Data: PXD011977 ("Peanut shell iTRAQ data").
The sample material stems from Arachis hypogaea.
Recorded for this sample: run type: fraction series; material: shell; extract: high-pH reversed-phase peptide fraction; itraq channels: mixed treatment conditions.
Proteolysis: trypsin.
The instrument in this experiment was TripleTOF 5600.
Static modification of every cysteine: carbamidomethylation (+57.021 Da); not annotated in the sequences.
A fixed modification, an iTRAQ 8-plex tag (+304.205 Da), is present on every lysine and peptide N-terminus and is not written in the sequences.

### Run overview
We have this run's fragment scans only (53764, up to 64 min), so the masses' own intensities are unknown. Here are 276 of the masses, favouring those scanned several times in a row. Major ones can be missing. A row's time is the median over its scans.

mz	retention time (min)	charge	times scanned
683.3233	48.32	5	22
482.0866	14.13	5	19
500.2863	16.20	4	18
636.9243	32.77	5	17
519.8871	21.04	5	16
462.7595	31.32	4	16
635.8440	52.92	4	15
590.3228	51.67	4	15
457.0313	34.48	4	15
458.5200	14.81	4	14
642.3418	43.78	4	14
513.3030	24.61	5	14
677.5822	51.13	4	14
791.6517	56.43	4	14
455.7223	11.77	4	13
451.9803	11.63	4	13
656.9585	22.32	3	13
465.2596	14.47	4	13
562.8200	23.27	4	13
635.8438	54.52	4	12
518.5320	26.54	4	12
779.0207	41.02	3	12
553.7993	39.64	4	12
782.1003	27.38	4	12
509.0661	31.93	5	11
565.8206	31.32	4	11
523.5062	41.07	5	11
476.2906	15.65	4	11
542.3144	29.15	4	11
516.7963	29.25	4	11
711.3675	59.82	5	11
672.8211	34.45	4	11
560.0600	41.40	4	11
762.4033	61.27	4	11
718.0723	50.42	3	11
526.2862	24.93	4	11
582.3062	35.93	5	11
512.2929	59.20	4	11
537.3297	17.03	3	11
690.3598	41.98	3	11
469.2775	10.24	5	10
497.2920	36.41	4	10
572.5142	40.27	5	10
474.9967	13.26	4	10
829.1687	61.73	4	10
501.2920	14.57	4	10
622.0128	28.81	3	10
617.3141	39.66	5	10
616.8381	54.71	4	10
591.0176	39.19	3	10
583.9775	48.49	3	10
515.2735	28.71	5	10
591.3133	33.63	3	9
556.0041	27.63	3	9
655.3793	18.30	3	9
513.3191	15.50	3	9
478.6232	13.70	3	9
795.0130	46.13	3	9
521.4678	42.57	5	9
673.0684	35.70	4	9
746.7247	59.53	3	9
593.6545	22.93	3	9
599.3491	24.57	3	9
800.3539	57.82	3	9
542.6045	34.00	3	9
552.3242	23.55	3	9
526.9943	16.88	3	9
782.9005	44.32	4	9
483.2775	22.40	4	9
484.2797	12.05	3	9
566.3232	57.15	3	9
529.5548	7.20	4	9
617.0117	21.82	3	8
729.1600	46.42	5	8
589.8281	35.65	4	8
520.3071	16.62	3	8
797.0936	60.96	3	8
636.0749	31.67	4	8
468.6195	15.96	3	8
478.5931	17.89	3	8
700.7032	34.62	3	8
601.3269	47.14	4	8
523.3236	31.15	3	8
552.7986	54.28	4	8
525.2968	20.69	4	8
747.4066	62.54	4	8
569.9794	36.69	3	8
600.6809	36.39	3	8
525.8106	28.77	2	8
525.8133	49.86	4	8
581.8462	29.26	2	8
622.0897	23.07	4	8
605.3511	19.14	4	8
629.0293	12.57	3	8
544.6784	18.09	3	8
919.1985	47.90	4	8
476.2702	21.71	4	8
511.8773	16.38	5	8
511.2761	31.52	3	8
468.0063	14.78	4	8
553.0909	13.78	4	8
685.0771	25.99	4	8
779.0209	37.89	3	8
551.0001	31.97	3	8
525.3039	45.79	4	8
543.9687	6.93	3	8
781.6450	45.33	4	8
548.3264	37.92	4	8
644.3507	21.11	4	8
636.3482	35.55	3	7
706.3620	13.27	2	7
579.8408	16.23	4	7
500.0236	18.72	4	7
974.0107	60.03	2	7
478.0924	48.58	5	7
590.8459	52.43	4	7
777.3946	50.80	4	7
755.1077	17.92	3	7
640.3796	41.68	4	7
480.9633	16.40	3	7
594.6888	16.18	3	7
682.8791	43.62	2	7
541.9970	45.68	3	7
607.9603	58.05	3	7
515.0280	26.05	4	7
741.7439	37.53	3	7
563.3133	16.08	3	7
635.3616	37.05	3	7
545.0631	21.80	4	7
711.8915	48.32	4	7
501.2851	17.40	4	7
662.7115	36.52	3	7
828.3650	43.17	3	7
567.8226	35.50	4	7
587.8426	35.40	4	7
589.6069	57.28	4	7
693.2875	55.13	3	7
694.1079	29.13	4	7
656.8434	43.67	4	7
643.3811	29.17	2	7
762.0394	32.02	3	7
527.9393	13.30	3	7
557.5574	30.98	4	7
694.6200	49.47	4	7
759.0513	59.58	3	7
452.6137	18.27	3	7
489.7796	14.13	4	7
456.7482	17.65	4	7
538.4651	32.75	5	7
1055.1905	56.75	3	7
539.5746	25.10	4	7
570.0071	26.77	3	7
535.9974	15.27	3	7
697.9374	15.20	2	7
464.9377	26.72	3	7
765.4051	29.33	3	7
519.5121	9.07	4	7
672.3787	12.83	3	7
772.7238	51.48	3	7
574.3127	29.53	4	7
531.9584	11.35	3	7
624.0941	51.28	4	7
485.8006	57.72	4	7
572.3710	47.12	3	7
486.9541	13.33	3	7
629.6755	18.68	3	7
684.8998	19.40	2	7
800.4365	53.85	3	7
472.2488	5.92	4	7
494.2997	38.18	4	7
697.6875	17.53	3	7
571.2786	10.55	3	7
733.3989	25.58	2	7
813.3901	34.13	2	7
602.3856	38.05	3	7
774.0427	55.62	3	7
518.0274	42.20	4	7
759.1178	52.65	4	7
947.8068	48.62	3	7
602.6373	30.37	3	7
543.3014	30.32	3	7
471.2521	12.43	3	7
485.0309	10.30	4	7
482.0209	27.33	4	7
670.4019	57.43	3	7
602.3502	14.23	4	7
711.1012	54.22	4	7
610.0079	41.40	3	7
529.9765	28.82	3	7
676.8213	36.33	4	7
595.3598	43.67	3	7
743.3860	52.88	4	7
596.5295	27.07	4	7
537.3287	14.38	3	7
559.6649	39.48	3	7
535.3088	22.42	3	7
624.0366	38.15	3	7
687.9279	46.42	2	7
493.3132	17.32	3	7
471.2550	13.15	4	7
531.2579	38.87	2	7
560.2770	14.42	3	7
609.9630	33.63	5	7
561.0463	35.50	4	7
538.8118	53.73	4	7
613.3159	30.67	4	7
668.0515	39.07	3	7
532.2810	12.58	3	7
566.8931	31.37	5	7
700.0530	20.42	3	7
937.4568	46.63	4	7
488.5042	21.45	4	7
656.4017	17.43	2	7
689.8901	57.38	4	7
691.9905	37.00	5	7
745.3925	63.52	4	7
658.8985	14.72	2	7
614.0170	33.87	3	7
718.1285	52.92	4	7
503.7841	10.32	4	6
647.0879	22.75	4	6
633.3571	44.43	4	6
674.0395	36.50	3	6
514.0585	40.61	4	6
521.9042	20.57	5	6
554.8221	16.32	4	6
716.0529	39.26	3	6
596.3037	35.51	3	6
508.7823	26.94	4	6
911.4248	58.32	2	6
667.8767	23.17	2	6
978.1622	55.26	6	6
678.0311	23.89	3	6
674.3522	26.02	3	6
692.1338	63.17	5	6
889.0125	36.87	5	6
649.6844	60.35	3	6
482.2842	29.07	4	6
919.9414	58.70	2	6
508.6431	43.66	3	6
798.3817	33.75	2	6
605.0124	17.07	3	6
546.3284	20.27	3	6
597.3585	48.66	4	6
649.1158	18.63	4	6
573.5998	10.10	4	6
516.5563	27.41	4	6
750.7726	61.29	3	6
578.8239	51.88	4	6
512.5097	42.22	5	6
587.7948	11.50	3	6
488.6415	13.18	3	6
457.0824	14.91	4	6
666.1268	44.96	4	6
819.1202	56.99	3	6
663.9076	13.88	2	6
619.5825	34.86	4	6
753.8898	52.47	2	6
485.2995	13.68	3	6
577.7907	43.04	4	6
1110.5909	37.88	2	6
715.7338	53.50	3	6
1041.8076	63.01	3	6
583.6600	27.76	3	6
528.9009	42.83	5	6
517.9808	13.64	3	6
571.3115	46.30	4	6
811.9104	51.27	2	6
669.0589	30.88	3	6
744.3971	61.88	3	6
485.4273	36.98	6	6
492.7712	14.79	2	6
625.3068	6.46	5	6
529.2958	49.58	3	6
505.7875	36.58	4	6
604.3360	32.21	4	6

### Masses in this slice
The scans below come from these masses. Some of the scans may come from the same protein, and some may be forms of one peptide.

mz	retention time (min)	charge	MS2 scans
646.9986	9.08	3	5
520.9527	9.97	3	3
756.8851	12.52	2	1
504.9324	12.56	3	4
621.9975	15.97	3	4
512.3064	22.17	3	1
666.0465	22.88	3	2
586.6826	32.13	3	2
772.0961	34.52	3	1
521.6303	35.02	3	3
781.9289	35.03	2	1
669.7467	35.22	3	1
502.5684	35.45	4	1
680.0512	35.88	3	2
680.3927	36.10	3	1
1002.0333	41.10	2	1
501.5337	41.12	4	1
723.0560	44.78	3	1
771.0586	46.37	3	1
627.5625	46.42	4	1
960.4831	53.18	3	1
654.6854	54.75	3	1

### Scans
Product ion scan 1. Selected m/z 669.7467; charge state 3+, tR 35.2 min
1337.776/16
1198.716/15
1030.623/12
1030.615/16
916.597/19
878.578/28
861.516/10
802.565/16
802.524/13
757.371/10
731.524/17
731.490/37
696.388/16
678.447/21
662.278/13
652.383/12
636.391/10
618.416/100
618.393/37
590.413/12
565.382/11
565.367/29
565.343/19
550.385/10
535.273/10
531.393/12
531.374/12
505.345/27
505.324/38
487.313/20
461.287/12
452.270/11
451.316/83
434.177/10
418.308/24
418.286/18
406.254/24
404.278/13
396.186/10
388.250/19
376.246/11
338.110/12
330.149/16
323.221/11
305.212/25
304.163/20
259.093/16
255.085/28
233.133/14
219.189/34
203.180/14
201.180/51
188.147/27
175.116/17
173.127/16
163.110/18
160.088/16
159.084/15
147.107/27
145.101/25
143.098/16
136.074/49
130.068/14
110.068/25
Fragment matches:
451.316  y1
565.367  y2
678.447  y3
878.578  y5
406.254  b1
505.324  b2
618.416  b3
731.490  b4
802.524  b5
1030.623  b7
487.313  b2-H2O
1198.716  b9-H2O
590.413  a3
305.212  tag ion
Match: TVLIANNVSLLNK - 0.99
From: DNA replication licensing factor MCM3 (Ahy_A03g010419, A0A445DM54)

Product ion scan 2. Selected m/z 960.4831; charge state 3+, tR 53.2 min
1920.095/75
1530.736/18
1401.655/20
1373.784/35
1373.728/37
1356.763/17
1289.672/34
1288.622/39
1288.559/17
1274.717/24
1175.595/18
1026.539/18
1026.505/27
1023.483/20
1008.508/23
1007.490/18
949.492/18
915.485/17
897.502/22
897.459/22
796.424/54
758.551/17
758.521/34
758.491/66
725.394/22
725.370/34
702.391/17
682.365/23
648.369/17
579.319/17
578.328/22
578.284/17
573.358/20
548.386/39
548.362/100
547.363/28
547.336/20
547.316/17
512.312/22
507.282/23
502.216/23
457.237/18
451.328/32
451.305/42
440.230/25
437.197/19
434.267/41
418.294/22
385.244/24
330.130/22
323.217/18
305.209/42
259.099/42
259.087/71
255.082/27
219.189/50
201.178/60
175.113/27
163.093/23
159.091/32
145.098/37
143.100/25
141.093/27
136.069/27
Fragment matches:
451.328  y1
548.362  y2
758.521  y4
507.282  b2
725.370  b4
796.424  b5
897.459  b6
1026.505  b7
1288.622  b9
1530.736  b11
1008.508  b7-H2O
Match: SDAFATEFDLEAEEYVPLPK - 0.90
From: RuvB-like helicase (Ahy_B09g094897, A0A444XCD3)

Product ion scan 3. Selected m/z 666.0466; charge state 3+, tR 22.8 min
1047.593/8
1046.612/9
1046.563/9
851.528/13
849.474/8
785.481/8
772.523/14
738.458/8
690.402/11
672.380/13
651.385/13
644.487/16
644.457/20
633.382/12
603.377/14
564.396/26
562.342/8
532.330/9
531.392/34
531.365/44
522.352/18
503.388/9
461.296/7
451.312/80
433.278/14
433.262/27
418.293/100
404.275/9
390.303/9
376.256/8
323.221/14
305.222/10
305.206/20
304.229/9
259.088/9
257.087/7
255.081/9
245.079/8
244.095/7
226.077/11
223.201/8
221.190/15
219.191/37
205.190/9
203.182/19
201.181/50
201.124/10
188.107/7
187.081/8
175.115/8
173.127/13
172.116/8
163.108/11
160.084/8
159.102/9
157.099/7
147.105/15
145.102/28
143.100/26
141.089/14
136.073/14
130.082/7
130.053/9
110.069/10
Fragment matches:
451.312  y1
522.352  y2
651.385  y3
851.528  y5
433.278  b1
532.330  b2
603.377  b3
690.402  b4
1046.563  b8
633.382  y3-H2O
672.380  b4-H2O
785.481  b5-H2O
Match: QVASLGEGVSLEAK - 0.99
From: peptidylprolyl isomerase (Ahy_A09g041695, A0A445BDL3)

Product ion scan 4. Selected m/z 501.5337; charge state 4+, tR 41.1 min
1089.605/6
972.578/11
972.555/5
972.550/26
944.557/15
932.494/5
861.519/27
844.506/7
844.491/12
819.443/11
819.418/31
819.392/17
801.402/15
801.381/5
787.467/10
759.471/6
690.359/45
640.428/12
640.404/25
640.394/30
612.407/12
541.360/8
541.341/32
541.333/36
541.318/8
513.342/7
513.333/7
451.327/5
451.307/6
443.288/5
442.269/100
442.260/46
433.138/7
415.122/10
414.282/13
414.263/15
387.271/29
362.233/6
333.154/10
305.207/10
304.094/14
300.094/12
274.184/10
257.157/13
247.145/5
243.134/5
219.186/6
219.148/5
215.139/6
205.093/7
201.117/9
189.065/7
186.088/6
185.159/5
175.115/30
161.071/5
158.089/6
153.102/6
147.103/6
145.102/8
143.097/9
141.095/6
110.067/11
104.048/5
Fragment matches:
274.184  y2
387.271  y3
690.359  y6
819.392  y7
932.494  y8
442.269  b1
541.341  b2
640.404  b3
787.467  b4
844.506  b5
972.555  b6
257.157  y2-NH3
801.402  y7-H2O
414.282  a1
513.342  a2
612.407  a3
944.557  a6
304.094  int. GMD
333.154  int. FGQ
433.138  int. EGMD
Match: HVVFGQVLEGMDIVR - 0.99
From: peptidylprolyl isomerase (Ahy_A09g041695, A0A445BDL3)

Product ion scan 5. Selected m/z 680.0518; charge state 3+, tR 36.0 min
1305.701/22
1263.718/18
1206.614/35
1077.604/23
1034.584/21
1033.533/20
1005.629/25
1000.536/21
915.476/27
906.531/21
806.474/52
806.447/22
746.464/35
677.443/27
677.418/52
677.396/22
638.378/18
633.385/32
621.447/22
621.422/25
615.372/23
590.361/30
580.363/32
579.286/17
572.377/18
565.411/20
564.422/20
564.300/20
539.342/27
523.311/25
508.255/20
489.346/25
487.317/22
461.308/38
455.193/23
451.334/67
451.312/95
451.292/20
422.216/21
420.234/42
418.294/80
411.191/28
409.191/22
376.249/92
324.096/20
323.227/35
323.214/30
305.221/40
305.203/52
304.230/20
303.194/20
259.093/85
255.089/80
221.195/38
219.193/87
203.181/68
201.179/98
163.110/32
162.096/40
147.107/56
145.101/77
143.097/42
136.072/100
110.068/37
Fragment matches:
451.312  y1
621.422  y3
418.294  b1
633.385  b3
746.464  b4
487.317  b2-H2O
615.372  b3-H2O
Match: LSQLTNDEVLGLK - 0.90
From: Histidinol dehydrogenase, chloroplastic (Ahy_Scaffold6g107860, A0A444WPM8)

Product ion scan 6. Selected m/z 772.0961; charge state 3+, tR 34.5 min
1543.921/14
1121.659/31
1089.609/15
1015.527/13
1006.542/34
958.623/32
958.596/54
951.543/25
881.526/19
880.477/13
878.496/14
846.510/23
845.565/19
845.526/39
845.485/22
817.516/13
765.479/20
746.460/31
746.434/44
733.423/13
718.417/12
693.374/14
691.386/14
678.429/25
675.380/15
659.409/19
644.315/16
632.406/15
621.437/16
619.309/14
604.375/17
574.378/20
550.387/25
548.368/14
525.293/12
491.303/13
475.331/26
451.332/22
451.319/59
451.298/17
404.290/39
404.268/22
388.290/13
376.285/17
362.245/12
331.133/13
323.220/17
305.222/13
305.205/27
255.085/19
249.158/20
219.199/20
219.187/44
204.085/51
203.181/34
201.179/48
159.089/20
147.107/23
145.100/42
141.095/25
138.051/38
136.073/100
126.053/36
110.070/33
Fragment matches:
451.319  y1
550.387  y2
765.479  y5
951.543  y7
746.434  b5
958.596  b7
1121.659  b8
376.285  a1
Match: VAVGDVIYIEAN(deam)SGAVK - 0.95
From: RuvB-like helicase (Ahy_B09g094897, A0A444XCD3)

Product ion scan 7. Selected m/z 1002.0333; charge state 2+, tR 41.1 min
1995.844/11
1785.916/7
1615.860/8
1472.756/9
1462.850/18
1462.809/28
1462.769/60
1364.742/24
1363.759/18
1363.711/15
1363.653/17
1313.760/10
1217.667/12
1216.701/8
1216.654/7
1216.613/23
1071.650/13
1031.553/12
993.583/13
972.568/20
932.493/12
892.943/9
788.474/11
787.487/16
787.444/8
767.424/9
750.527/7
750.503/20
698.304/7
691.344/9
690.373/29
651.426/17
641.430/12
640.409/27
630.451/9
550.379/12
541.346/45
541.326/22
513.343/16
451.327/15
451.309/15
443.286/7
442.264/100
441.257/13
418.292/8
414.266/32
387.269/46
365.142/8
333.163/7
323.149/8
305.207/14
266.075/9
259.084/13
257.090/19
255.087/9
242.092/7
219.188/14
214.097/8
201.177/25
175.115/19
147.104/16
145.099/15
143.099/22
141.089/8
Same neutral mass as scan 4, in a different charge state and at about the same time. Shared peaks include that scan's b1, b2, b3, b6, y3, y6 and y8.
Fragment matches:
387.269  y3
690.373  y6
932.493  y8
1031.553  y9
1216.654  y11
1363.711  y12
1462.769  y13
442.264  b1
541.346  b2
640.409  b3
787.487  b4
972.568  b6
1071.650  b7
1313.760  b9
513.343  a2
Match: HVVFGQVLEGMDIVR - 0.99
From: peptidylprolyl isomerase (Ahy_A09g041695, A0A445BDL3)

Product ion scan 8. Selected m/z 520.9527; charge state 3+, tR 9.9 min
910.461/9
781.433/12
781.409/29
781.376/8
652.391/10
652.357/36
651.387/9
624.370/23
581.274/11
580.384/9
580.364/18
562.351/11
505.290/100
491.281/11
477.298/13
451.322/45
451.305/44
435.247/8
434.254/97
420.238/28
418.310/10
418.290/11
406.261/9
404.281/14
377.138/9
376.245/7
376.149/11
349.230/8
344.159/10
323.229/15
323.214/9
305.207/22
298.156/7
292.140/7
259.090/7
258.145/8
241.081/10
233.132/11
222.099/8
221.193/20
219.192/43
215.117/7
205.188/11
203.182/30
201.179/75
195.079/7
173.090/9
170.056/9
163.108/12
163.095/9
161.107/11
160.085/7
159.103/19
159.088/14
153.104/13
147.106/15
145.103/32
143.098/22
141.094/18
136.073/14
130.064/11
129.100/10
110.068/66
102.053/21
Fragment matches:
451.322  y1
580.364  y2
651.387  y3
434.254  b1
505.290  b2
652.357  b3
781.409  b4
910.461  b5
562.351  y2-H2O
406.261  a1
477.298  a2
624.370  a3
Match: EAFEEAEK - 0.99
From: Calreticulin (Ahy_B03g068215, A0A445A8Z7)

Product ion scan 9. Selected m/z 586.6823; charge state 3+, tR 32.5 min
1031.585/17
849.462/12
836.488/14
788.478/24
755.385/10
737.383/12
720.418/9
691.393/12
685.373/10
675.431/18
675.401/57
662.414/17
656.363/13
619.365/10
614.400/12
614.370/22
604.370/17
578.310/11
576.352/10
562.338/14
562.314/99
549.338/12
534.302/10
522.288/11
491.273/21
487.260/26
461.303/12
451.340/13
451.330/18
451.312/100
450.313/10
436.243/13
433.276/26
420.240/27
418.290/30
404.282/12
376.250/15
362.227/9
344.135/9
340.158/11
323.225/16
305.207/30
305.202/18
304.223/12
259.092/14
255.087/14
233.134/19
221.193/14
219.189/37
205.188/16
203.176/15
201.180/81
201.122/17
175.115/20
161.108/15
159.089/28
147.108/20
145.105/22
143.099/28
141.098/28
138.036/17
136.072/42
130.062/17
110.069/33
Fragment matches:
451.312  y1
614.370  y2
433.276  b1
562.314  b2
675.401  b3
788.478  b4
1031.585  b6
Match: QEIIQDLYK - 0.95
From: Protein argonaute (Ahy_B03g068595, A0A445AA76)

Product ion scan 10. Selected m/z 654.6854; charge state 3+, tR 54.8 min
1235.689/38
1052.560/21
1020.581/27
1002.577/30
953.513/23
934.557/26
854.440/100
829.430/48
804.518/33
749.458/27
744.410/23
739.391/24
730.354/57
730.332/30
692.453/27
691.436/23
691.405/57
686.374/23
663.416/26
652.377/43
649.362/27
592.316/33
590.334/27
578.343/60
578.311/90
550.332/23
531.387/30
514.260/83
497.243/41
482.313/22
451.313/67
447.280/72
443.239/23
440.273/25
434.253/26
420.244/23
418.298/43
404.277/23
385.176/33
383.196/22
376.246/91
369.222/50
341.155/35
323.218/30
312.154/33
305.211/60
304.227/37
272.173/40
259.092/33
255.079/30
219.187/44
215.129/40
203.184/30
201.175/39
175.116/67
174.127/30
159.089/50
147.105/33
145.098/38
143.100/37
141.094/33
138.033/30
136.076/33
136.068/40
Fragment matches:
175.116  y1
514.260  y4
730.354  y6
829.430  y7
376.246  b1
447.280  b2
578.311  b3
691.405  b4
1020.581  b7
497.243  y4-NH3
1002.577  b7-H2O
550.332  a3
305.211  tag ion
Match: AAMILESLVSEPQNR - 0.99
From: SWI/SNF-like complex subunit BAF250 C-terminal domain-containing protein (Ahy_A02g008807, A0A445EF83)

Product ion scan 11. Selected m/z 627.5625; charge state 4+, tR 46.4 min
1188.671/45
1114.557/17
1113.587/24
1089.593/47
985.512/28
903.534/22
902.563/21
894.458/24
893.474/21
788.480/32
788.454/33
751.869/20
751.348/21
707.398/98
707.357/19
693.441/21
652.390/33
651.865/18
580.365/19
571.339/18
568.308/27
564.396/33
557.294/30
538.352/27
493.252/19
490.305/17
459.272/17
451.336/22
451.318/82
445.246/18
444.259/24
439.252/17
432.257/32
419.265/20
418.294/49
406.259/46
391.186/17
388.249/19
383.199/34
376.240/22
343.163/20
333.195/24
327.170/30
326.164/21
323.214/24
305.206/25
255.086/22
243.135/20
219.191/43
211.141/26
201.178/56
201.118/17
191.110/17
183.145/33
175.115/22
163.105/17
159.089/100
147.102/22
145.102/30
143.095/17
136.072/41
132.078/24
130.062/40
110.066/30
Fragment matches:
333.195  y3
432.257  y4
707.398  y7
893.474  y8
418.294  b1
985.512  b7
493.252  b7^2
1113.587  b8
557.294  b8^2
751.348  b11^2
1114.557  b18-H2O^2
159.089  immonium W
Match: IHGNSGDQWSDLWGFAVASR - 0.90
From: Acid phosphatase (Ahy_A05g023306, A0A445D3J8)

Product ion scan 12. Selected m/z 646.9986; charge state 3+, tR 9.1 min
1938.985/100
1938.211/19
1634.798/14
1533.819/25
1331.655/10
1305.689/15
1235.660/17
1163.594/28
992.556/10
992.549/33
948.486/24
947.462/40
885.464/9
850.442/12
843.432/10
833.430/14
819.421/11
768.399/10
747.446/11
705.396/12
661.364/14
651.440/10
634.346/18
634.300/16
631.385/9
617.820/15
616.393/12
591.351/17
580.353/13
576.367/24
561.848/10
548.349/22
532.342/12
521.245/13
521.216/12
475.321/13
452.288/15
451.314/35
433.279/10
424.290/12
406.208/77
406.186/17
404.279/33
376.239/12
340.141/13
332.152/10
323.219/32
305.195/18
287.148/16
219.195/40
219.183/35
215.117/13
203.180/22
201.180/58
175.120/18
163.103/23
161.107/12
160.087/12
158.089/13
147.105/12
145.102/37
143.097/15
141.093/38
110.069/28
Fragment matches:
175.120  y1
406.208  y4
947.462  y11
452.288  b1
992.549  b6
1163.594  b9
617.820  b10^2
1305.689  b11
1533.819  b13
158.089  y1-NH3
332.152  y3-NH3
591.351  b2-NH3
424.290  a1
Match: FRPATDGGGAALDGSSR - 0.90
From: DNA replication licensing factor MCM3 (Ahy_A03g010419, A0A445DM54)

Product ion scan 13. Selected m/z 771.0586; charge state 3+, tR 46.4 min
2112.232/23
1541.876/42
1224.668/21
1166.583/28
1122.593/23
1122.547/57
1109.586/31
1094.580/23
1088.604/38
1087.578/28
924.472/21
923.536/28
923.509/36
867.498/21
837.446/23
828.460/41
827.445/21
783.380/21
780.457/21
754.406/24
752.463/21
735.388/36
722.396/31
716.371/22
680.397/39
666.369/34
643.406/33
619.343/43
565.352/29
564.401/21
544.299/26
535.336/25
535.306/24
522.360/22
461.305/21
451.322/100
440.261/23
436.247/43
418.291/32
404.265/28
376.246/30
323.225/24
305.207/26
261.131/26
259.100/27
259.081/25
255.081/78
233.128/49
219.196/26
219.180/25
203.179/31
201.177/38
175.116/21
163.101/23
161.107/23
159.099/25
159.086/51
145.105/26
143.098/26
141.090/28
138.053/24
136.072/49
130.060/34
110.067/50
Fragment matches:
451.322  y1
565.352  y2
680.397  y3
827.445  y4
1087.578  y6
544.299  y6^2
436.247  b1
535.336  b2
666.369  b3
923.509  b6
1109.586  b7
735.388  b4-H2O
Match: MVMSIGWNPYFDNK isolated at M+1 - 0.75; MVMSIGWN(deam)PYFDNK - 0.25
From: riboflavin kinase (Ahy_A03g011695, A0A445DRG8)

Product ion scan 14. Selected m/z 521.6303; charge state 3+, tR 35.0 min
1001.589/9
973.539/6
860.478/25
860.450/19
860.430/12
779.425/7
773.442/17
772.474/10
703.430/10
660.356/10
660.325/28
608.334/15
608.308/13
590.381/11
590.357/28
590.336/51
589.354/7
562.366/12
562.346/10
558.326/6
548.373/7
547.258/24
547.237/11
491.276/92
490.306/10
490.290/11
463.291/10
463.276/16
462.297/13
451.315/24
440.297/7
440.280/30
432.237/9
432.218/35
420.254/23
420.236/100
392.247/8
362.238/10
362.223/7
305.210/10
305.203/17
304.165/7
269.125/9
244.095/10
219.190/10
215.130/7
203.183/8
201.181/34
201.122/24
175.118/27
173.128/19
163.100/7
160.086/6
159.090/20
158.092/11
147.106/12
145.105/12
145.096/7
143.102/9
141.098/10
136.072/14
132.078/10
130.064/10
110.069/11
Fragment matches:
175.118  y1
304.165  y2
432.218  y3
547.237  y4
660.325  y5
860.450  y7
973.539  y8
420.236  b1
491.276  b2
590.336  b3
703.430  b4
158.092  y1-NH3
392.247  a1
463.276  a2
562.346  a3
173.128  int. IS-CO
201.122  int. IS
305.210  tag ion
Match: DAVISLIDQER - 0.90; DAVISIIDQER - 0.10
From: Cullin-1 (Ahy_A04g020744, A0A445DIE9)

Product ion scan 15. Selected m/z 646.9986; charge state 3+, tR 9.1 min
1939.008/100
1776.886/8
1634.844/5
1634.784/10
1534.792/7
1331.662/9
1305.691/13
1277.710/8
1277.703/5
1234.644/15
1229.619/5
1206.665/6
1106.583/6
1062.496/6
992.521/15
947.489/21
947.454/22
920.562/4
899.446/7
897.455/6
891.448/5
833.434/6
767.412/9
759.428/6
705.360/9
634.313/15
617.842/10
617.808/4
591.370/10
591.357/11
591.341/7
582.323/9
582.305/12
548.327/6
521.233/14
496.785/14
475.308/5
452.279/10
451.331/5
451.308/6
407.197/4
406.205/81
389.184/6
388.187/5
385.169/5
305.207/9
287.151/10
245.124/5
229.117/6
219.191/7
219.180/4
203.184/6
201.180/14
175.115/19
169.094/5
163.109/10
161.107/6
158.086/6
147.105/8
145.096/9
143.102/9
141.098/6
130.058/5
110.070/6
The same precursor as scan 12 and at about the same time. Recurring here: scan 12's b1, b11, y4 and y11.
Fragment matches:
406.205  y4
521.233  y5
634.313  y6
705.360  y7
947.454  y11
1062.496  y12
452.279  b1
496.785  b6^2
1106.583  b8
582.305  b9^2
1234.644  b10
1305.691  b11
767.412  b13^2
245.124  y2-NH3
388.187  y4-H2O
389.184  y4-NH3
591.357  b2-NH3
1939.008  precursor
Match: FRPATDGGGAALDGSSR - 0.99
From: DNA replication licensing factor MCM3 (Ahy_A03g010419, A0A445DM54)

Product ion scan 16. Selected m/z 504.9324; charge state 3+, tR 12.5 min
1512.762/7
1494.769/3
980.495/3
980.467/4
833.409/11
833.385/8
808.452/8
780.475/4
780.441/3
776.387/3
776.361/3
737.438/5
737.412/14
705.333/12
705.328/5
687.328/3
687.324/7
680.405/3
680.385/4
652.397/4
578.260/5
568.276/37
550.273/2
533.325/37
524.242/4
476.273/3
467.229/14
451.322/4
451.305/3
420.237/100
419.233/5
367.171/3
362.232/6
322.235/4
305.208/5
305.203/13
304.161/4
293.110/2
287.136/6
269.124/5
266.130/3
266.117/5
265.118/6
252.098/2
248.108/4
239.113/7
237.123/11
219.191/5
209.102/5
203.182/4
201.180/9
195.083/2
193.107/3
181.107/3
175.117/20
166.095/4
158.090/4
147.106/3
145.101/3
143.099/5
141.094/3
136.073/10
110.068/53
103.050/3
Fragment matches:
175.117  y1
304.161  y2
467.229  y3
568.276  y4
705.333  y5
776.361  y6
833.385  y7
980.467  y8
420.237  b1
533.325  b2
680.385  b3
737.412  b4
808.452  b5
158.090  y1-NH3
287.136  y2-NH3
550.273  y4-H2O
687.324  y5-H2O
652.397  a3
181.107  int. AH-CO
209.102  int. AH
237.123  int. TY-CO
239.113  int. HT
265.118  int. TY
367.171  int. GAHT
136.073  immonium Y
Match: DLFGAHTYER - 0.99
From: 6-phosphogluconate dehydrogenase, decarboxylating (Ahy_A04g020728, A0A445DIG0)

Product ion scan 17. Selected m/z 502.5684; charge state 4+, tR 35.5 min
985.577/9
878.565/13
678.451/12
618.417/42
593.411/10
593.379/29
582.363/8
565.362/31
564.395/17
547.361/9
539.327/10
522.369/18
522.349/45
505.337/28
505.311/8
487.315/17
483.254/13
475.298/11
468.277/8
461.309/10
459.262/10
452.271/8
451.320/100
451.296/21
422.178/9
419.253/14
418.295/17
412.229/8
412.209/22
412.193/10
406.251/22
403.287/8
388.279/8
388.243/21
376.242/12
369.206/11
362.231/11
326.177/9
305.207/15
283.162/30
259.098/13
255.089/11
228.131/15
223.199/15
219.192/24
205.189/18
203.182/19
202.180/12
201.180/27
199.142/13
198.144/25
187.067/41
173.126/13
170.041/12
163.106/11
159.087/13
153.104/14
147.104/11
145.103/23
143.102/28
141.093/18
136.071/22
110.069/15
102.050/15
The same neutral mass as scan 1, in a different charge state and at about the same time. The peaks in common include that scan's b2, b3, y1, y2, y3 and y5.
Fragment matches:
451.320  y1
565.362  y2
678.451  y3
878.565  y5
505.337  b2
618.417  b3
487.315  b2-H2O
Match: TVLIANNVSLLNK - 0.99
From: DNA replication licensing factor MCM3 (Ahy_A03g010419, A0A445DM54)

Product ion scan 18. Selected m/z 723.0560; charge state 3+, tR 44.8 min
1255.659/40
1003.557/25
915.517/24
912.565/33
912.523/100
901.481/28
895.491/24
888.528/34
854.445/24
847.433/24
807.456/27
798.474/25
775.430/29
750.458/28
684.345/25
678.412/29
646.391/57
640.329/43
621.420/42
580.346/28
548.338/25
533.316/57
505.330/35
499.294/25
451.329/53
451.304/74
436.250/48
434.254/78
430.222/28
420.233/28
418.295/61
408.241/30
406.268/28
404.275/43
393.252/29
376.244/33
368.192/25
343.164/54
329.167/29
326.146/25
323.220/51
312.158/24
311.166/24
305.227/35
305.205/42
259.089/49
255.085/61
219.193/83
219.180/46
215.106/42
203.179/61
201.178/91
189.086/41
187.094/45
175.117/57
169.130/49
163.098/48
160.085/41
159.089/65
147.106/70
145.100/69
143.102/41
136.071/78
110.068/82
Fragment matches:
175.117  y1
408.241  y6^2
912.523  y7
640.329  y10^2
434.254  b1
533.316  b2
888.528  b5
1003.557  b6
1255.659  b8
895.491  y7-NH3
505.330  a2
159.089  immonium W
Match: EVLLEDHDPVWLELR - 0.99
From: SNARE-interacting protein KEULE (Ahy_Scaffold1g106588, A0A444WQL2)

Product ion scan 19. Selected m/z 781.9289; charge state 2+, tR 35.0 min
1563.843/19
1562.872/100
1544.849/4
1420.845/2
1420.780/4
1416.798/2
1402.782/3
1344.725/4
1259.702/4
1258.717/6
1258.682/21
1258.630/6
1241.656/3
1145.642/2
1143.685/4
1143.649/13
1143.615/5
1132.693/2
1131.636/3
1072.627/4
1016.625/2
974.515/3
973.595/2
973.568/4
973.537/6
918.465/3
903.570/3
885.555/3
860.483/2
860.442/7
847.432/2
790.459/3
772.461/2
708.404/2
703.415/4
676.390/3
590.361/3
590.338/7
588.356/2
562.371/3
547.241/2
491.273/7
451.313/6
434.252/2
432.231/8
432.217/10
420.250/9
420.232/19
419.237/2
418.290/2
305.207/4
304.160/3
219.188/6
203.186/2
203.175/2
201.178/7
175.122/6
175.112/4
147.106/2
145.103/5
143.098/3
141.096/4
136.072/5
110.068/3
Same neutral mass as scan 14, at another charge and at about the same time. Recurring here: scan 14's b3, b4, y1, y2, y3, y4, y7 and y8.
Fragment matches:
175.122  y1
304.160  y2
432.217  y3
547.241  y4
860.442  y7
973.537  y8
1143.649  y10
420.232  b1
491.273  b2
590.338  b3
703.415  b4
790.459  b5
1016.625  b7
1131.636  b8
1259.702  b9
772.461  b5-H2O
Match: DAVISLIDQER - 0.90; DAVISIIDQER - 0.10
From: Cullin-1 (Ahy_A04g020744, A0A445DIE9)

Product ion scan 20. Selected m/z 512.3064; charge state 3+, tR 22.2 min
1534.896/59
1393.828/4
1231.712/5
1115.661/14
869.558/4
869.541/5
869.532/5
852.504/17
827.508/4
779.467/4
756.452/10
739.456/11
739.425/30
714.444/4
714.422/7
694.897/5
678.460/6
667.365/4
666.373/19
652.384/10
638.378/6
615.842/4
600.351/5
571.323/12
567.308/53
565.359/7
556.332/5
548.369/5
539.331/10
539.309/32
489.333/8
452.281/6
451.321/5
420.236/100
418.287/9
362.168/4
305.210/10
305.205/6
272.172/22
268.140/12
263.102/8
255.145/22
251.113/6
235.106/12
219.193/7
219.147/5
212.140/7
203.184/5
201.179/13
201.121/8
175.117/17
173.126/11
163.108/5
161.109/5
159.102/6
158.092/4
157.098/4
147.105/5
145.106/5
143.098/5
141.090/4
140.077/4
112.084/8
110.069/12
Fragment matches:
175.117  y1
272.172  y2
556.332  y4
756.452  y6
869.532  y7
1115.661  y9
420.236  b1
567.308  b2
666.373  b3
779.467  b4
158.092  y1-NH3
255.145  y2-NH3
652.384  y5-NH3
739.425  y6-NH3
852.504  y7-NH3
539.309  a2
638.378  a3
1534.896  precursor
Match: DFVLSLQRPR - 0.99
From: 6-phosphogluconate dehydrogenase, decarboxylating (Ahy_A04g020728, A0A445DIG0)

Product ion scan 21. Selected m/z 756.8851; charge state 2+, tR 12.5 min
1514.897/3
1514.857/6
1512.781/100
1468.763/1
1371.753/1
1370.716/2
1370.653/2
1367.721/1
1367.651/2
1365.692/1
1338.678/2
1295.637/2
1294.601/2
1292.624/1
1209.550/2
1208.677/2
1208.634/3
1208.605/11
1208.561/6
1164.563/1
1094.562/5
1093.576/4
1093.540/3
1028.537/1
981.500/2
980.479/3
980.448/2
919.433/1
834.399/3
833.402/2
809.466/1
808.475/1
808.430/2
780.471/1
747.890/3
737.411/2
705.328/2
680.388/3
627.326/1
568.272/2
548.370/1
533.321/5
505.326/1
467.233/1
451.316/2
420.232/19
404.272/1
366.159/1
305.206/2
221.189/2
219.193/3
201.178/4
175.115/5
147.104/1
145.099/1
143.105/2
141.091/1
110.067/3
The same neutral mass as scan 16, in a different charge state and at about the same time. The peaks in common include that scan's b1, b2, b3, b4, y4, y5 and y8.
Fragment matches:
568.272  y4
705.328  y5
980.448  y8
1093.540  y9
420.232  b1
533.321  b2
680.388  b3
737.411  b4
1338.678  b9
1028.537  b7-H2O
505.326  a2
747.890  precursor-H2O^2
Match: DLFGAHTYER - 0.99
From: 6-phosphogluconate dehydrogenase, decarboxylating (Ahy_A04g020728, A0A445DIG0)

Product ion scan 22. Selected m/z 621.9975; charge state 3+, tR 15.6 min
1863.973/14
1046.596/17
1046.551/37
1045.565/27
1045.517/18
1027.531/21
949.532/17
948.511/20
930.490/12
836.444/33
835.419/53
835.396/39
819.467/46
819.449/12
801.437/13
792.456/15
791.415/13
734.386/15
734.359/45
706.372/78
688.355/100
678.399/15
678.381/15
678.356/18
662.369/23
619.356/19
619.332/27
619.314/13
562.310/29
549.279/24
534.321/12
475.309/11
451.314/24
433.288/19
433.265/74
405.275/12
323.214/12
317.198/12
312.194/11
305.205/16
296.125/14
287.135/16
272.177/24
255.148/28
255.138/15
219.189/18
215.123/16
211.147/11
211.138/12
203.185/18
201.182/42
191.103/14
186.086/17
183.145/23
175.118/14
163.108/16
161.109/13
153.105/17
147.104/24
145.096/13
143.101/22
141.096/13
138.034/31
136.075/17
Fragment matches:
175.118  y1
272.177  y2
549.279  y4
734.359  y6
835.396  y7
433.265  b1
562.310  b2
619.332  b3
706.372  b4
819.449  b5
255.148  y2-NH3
930.490  y8-H2O
1027.531  y9-H2O
688.355  b4-H2O
801.437  b5-H2O
405.275  a1
534.321  a2
1863.973  precursor
287.135  int. TGQ
136.075  immonium Y
Match: QEGSLPLTGQYNPR - 0.99
From: 6-phosphogluconate dehydrogenase, decarboxylating (Ahy_A04g020728, A0A445DIG0)

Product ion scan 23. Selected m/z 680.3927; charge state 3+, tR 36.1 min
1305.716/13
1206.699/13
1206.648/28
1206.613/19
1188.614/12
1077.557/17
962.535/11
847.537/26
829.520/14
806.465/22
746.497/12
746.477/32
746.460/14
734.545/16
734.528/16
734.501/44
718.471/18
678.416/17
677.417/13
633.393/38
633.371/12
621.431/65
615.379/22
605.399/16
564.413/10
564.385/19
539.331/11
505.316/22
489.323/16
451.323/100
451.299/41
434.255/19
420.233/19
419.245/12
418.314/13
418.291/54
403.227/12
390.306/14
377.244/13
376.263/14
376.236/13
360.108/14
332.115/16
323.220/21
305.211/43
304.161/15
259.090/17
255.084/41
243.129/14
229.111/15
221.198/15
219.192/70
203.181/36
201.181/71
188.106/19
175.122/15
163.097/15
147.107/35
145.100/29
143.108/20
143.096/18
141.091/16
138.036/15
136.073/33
Against scan 5, the neutral mass is about 1.02 Da heavier. The peaks in common include scan 5's b1, b3, b4, y1 and y3.
Fragment matches:
451.323  y1
564.413  y2
621.431  y3
734.501  y4
539.331  y7^2
418.291  b1
633.393  b3
746.477  b4
847.537  b5
962.535  b6
1077.557  b7
1206.613  b8
1305.716  b9
615.379  b3-H2O
829.520  b5-H2O
1188.614  b8-H2O
390.306  a1
605.399  a3
360.108  int. N(deam)DE
Match: LSQLTN(deam)DEVLGLK - 0.90; LSQLTNDEVLGLK isolated at M+1 - 0.10
From: Histidinol dehydrogenase, chloroplastic (Ahy_Scaffold6g107860, A0A444WPM8)

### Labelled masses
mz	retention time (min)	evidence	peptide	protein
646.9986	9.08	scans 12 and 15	FRPATDGGGAALDGSSR	DNA replication licensing factor MCM3 (A0A445DM54)
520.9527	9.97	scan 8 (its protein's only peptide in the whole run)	EAFEEAEK	Calreticulin (A0A445A8Z7) (rests on one peptide)
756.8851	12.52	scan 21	DLFGAHTYER	6-phosphogluconate dehydrogenase, decarboxylating (A0A445DIG0)
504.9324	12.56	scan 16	DLFGAHTYER	6-phosphogluconate dehydrogenase, decarboxylating (A0A445DIG0)
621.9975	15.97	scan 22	QEGSLPLTGQYNPR	6-phosphogluconate dehydrogenase, decarboxylating (A0A445DIG0)
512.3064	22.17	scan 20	DFVLSLQRPR	6-phosphogluconate dehydrogenase, decarboxylating (A0A445DIG0)
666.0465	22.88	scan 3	QVASLGEGVSLEAK	peptidylprolyl isomerase (A0A445BDL3)
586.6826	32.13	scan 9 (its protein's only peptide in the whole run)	QEIIQDLYK	Protein argonaute (A0A445AA76) (rests on one peptide)
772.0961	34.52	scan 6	VAVGDVIYIEAN(deam)SGAVK	RuvB-like helicase (A0A444XCD3)
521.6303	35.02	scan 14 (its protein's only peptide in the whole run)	DAVISLIDQER	Cullin-1 (A0A445DIE9) (rests on one peptide)
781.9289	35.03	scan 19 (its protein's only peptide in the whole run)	DAVISLIDQER	Cullin-1 (A0A445DIE9) (rests on one peptide)
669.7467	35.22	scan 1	TVLIANNVSLLNK	DNA replication licensing factor MCM3 (A0A445DM54)
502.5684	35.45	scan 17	TVLIANNVSLLNK	DNA replication licensing factor MCM3 (A0A445DM54)
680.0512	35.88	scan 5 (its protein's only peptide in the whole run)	LSQLTNDEVLGLK	Histidinol dehydrogenase, chloroplastic (A0A444WPM8) (rests on one peptide)
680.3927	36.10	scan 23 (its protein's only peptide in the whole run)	LSQLTN(deam)DEVLGLK	Histidinol dehydrogenase, chloroplastic (A0A444WPM8) (rests on one peptide)
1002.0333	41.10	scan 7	HVVFGQVLEGMDIVR	peptidylprolyl isomerase (A0A445BDL3)
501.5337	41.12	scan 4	HVVFGQVLEGMDIVR	peptidylprolyl isomerase (A0A445BDL3)
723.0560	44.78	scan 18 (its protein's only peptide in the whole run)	EVLLEDHDPVWLELR	SNARE-interacting protein KEULE (A0A444WQL2) (rests on one peptide)
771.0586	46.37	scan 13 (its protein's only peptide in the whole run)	MVMSIGWNPYFDNK isolated at M+1 (uncertain)	riboflavin kinase (A0A445DRG8) (rests on one peptide)
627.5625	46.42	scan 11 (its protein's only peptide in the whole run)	IHGNSGDQWSDLWGFAVASR	Acid phosphatase (A0A445D3J8) (rests on one peptide)
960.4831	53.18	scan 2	SDAFATEFDLEAEEYVPLPK	RuvB-like helicase (A0A444XCD3)
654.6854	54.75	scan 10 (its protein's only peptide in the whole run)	AAMILESLVSEPQNR	SWI/SNF-like complex subunit BAF250 C-terminal domain-containing protein (A0A445EF83) (rests on one peptide)

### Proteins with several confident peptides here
- Scans 1, 12, 15 and 17: 2 peptides of DNA replication licensing factor MCM3 (Ahy_A03g010419, A0A445DM54). These scans cover residues 253-265 and 501-517 of its 776 residues.
- Scans 2 and 6: 2 peptides of RuvB-like helicase (Ahy_B09g094897, A0A444XCD3). These scans cover residues 228-244 and 249-268 of its 498 residues.
- Scans 3, 4 and 7: 2 peptides of peptidylprolyl isomerase (Ahy_A09g041695, A0A445BDL3). These scans cover residues 253-266 and 682-696 of its 967 residues.
- Scans 16, 20, 21 and 22: 3 peptides of 6-phosphogluconate dehydrogenase, decarboxylating (Ahy_A04g020728, A0A445DIG0). These scans cover residues 52-75 and 462-471 of its 497 residues.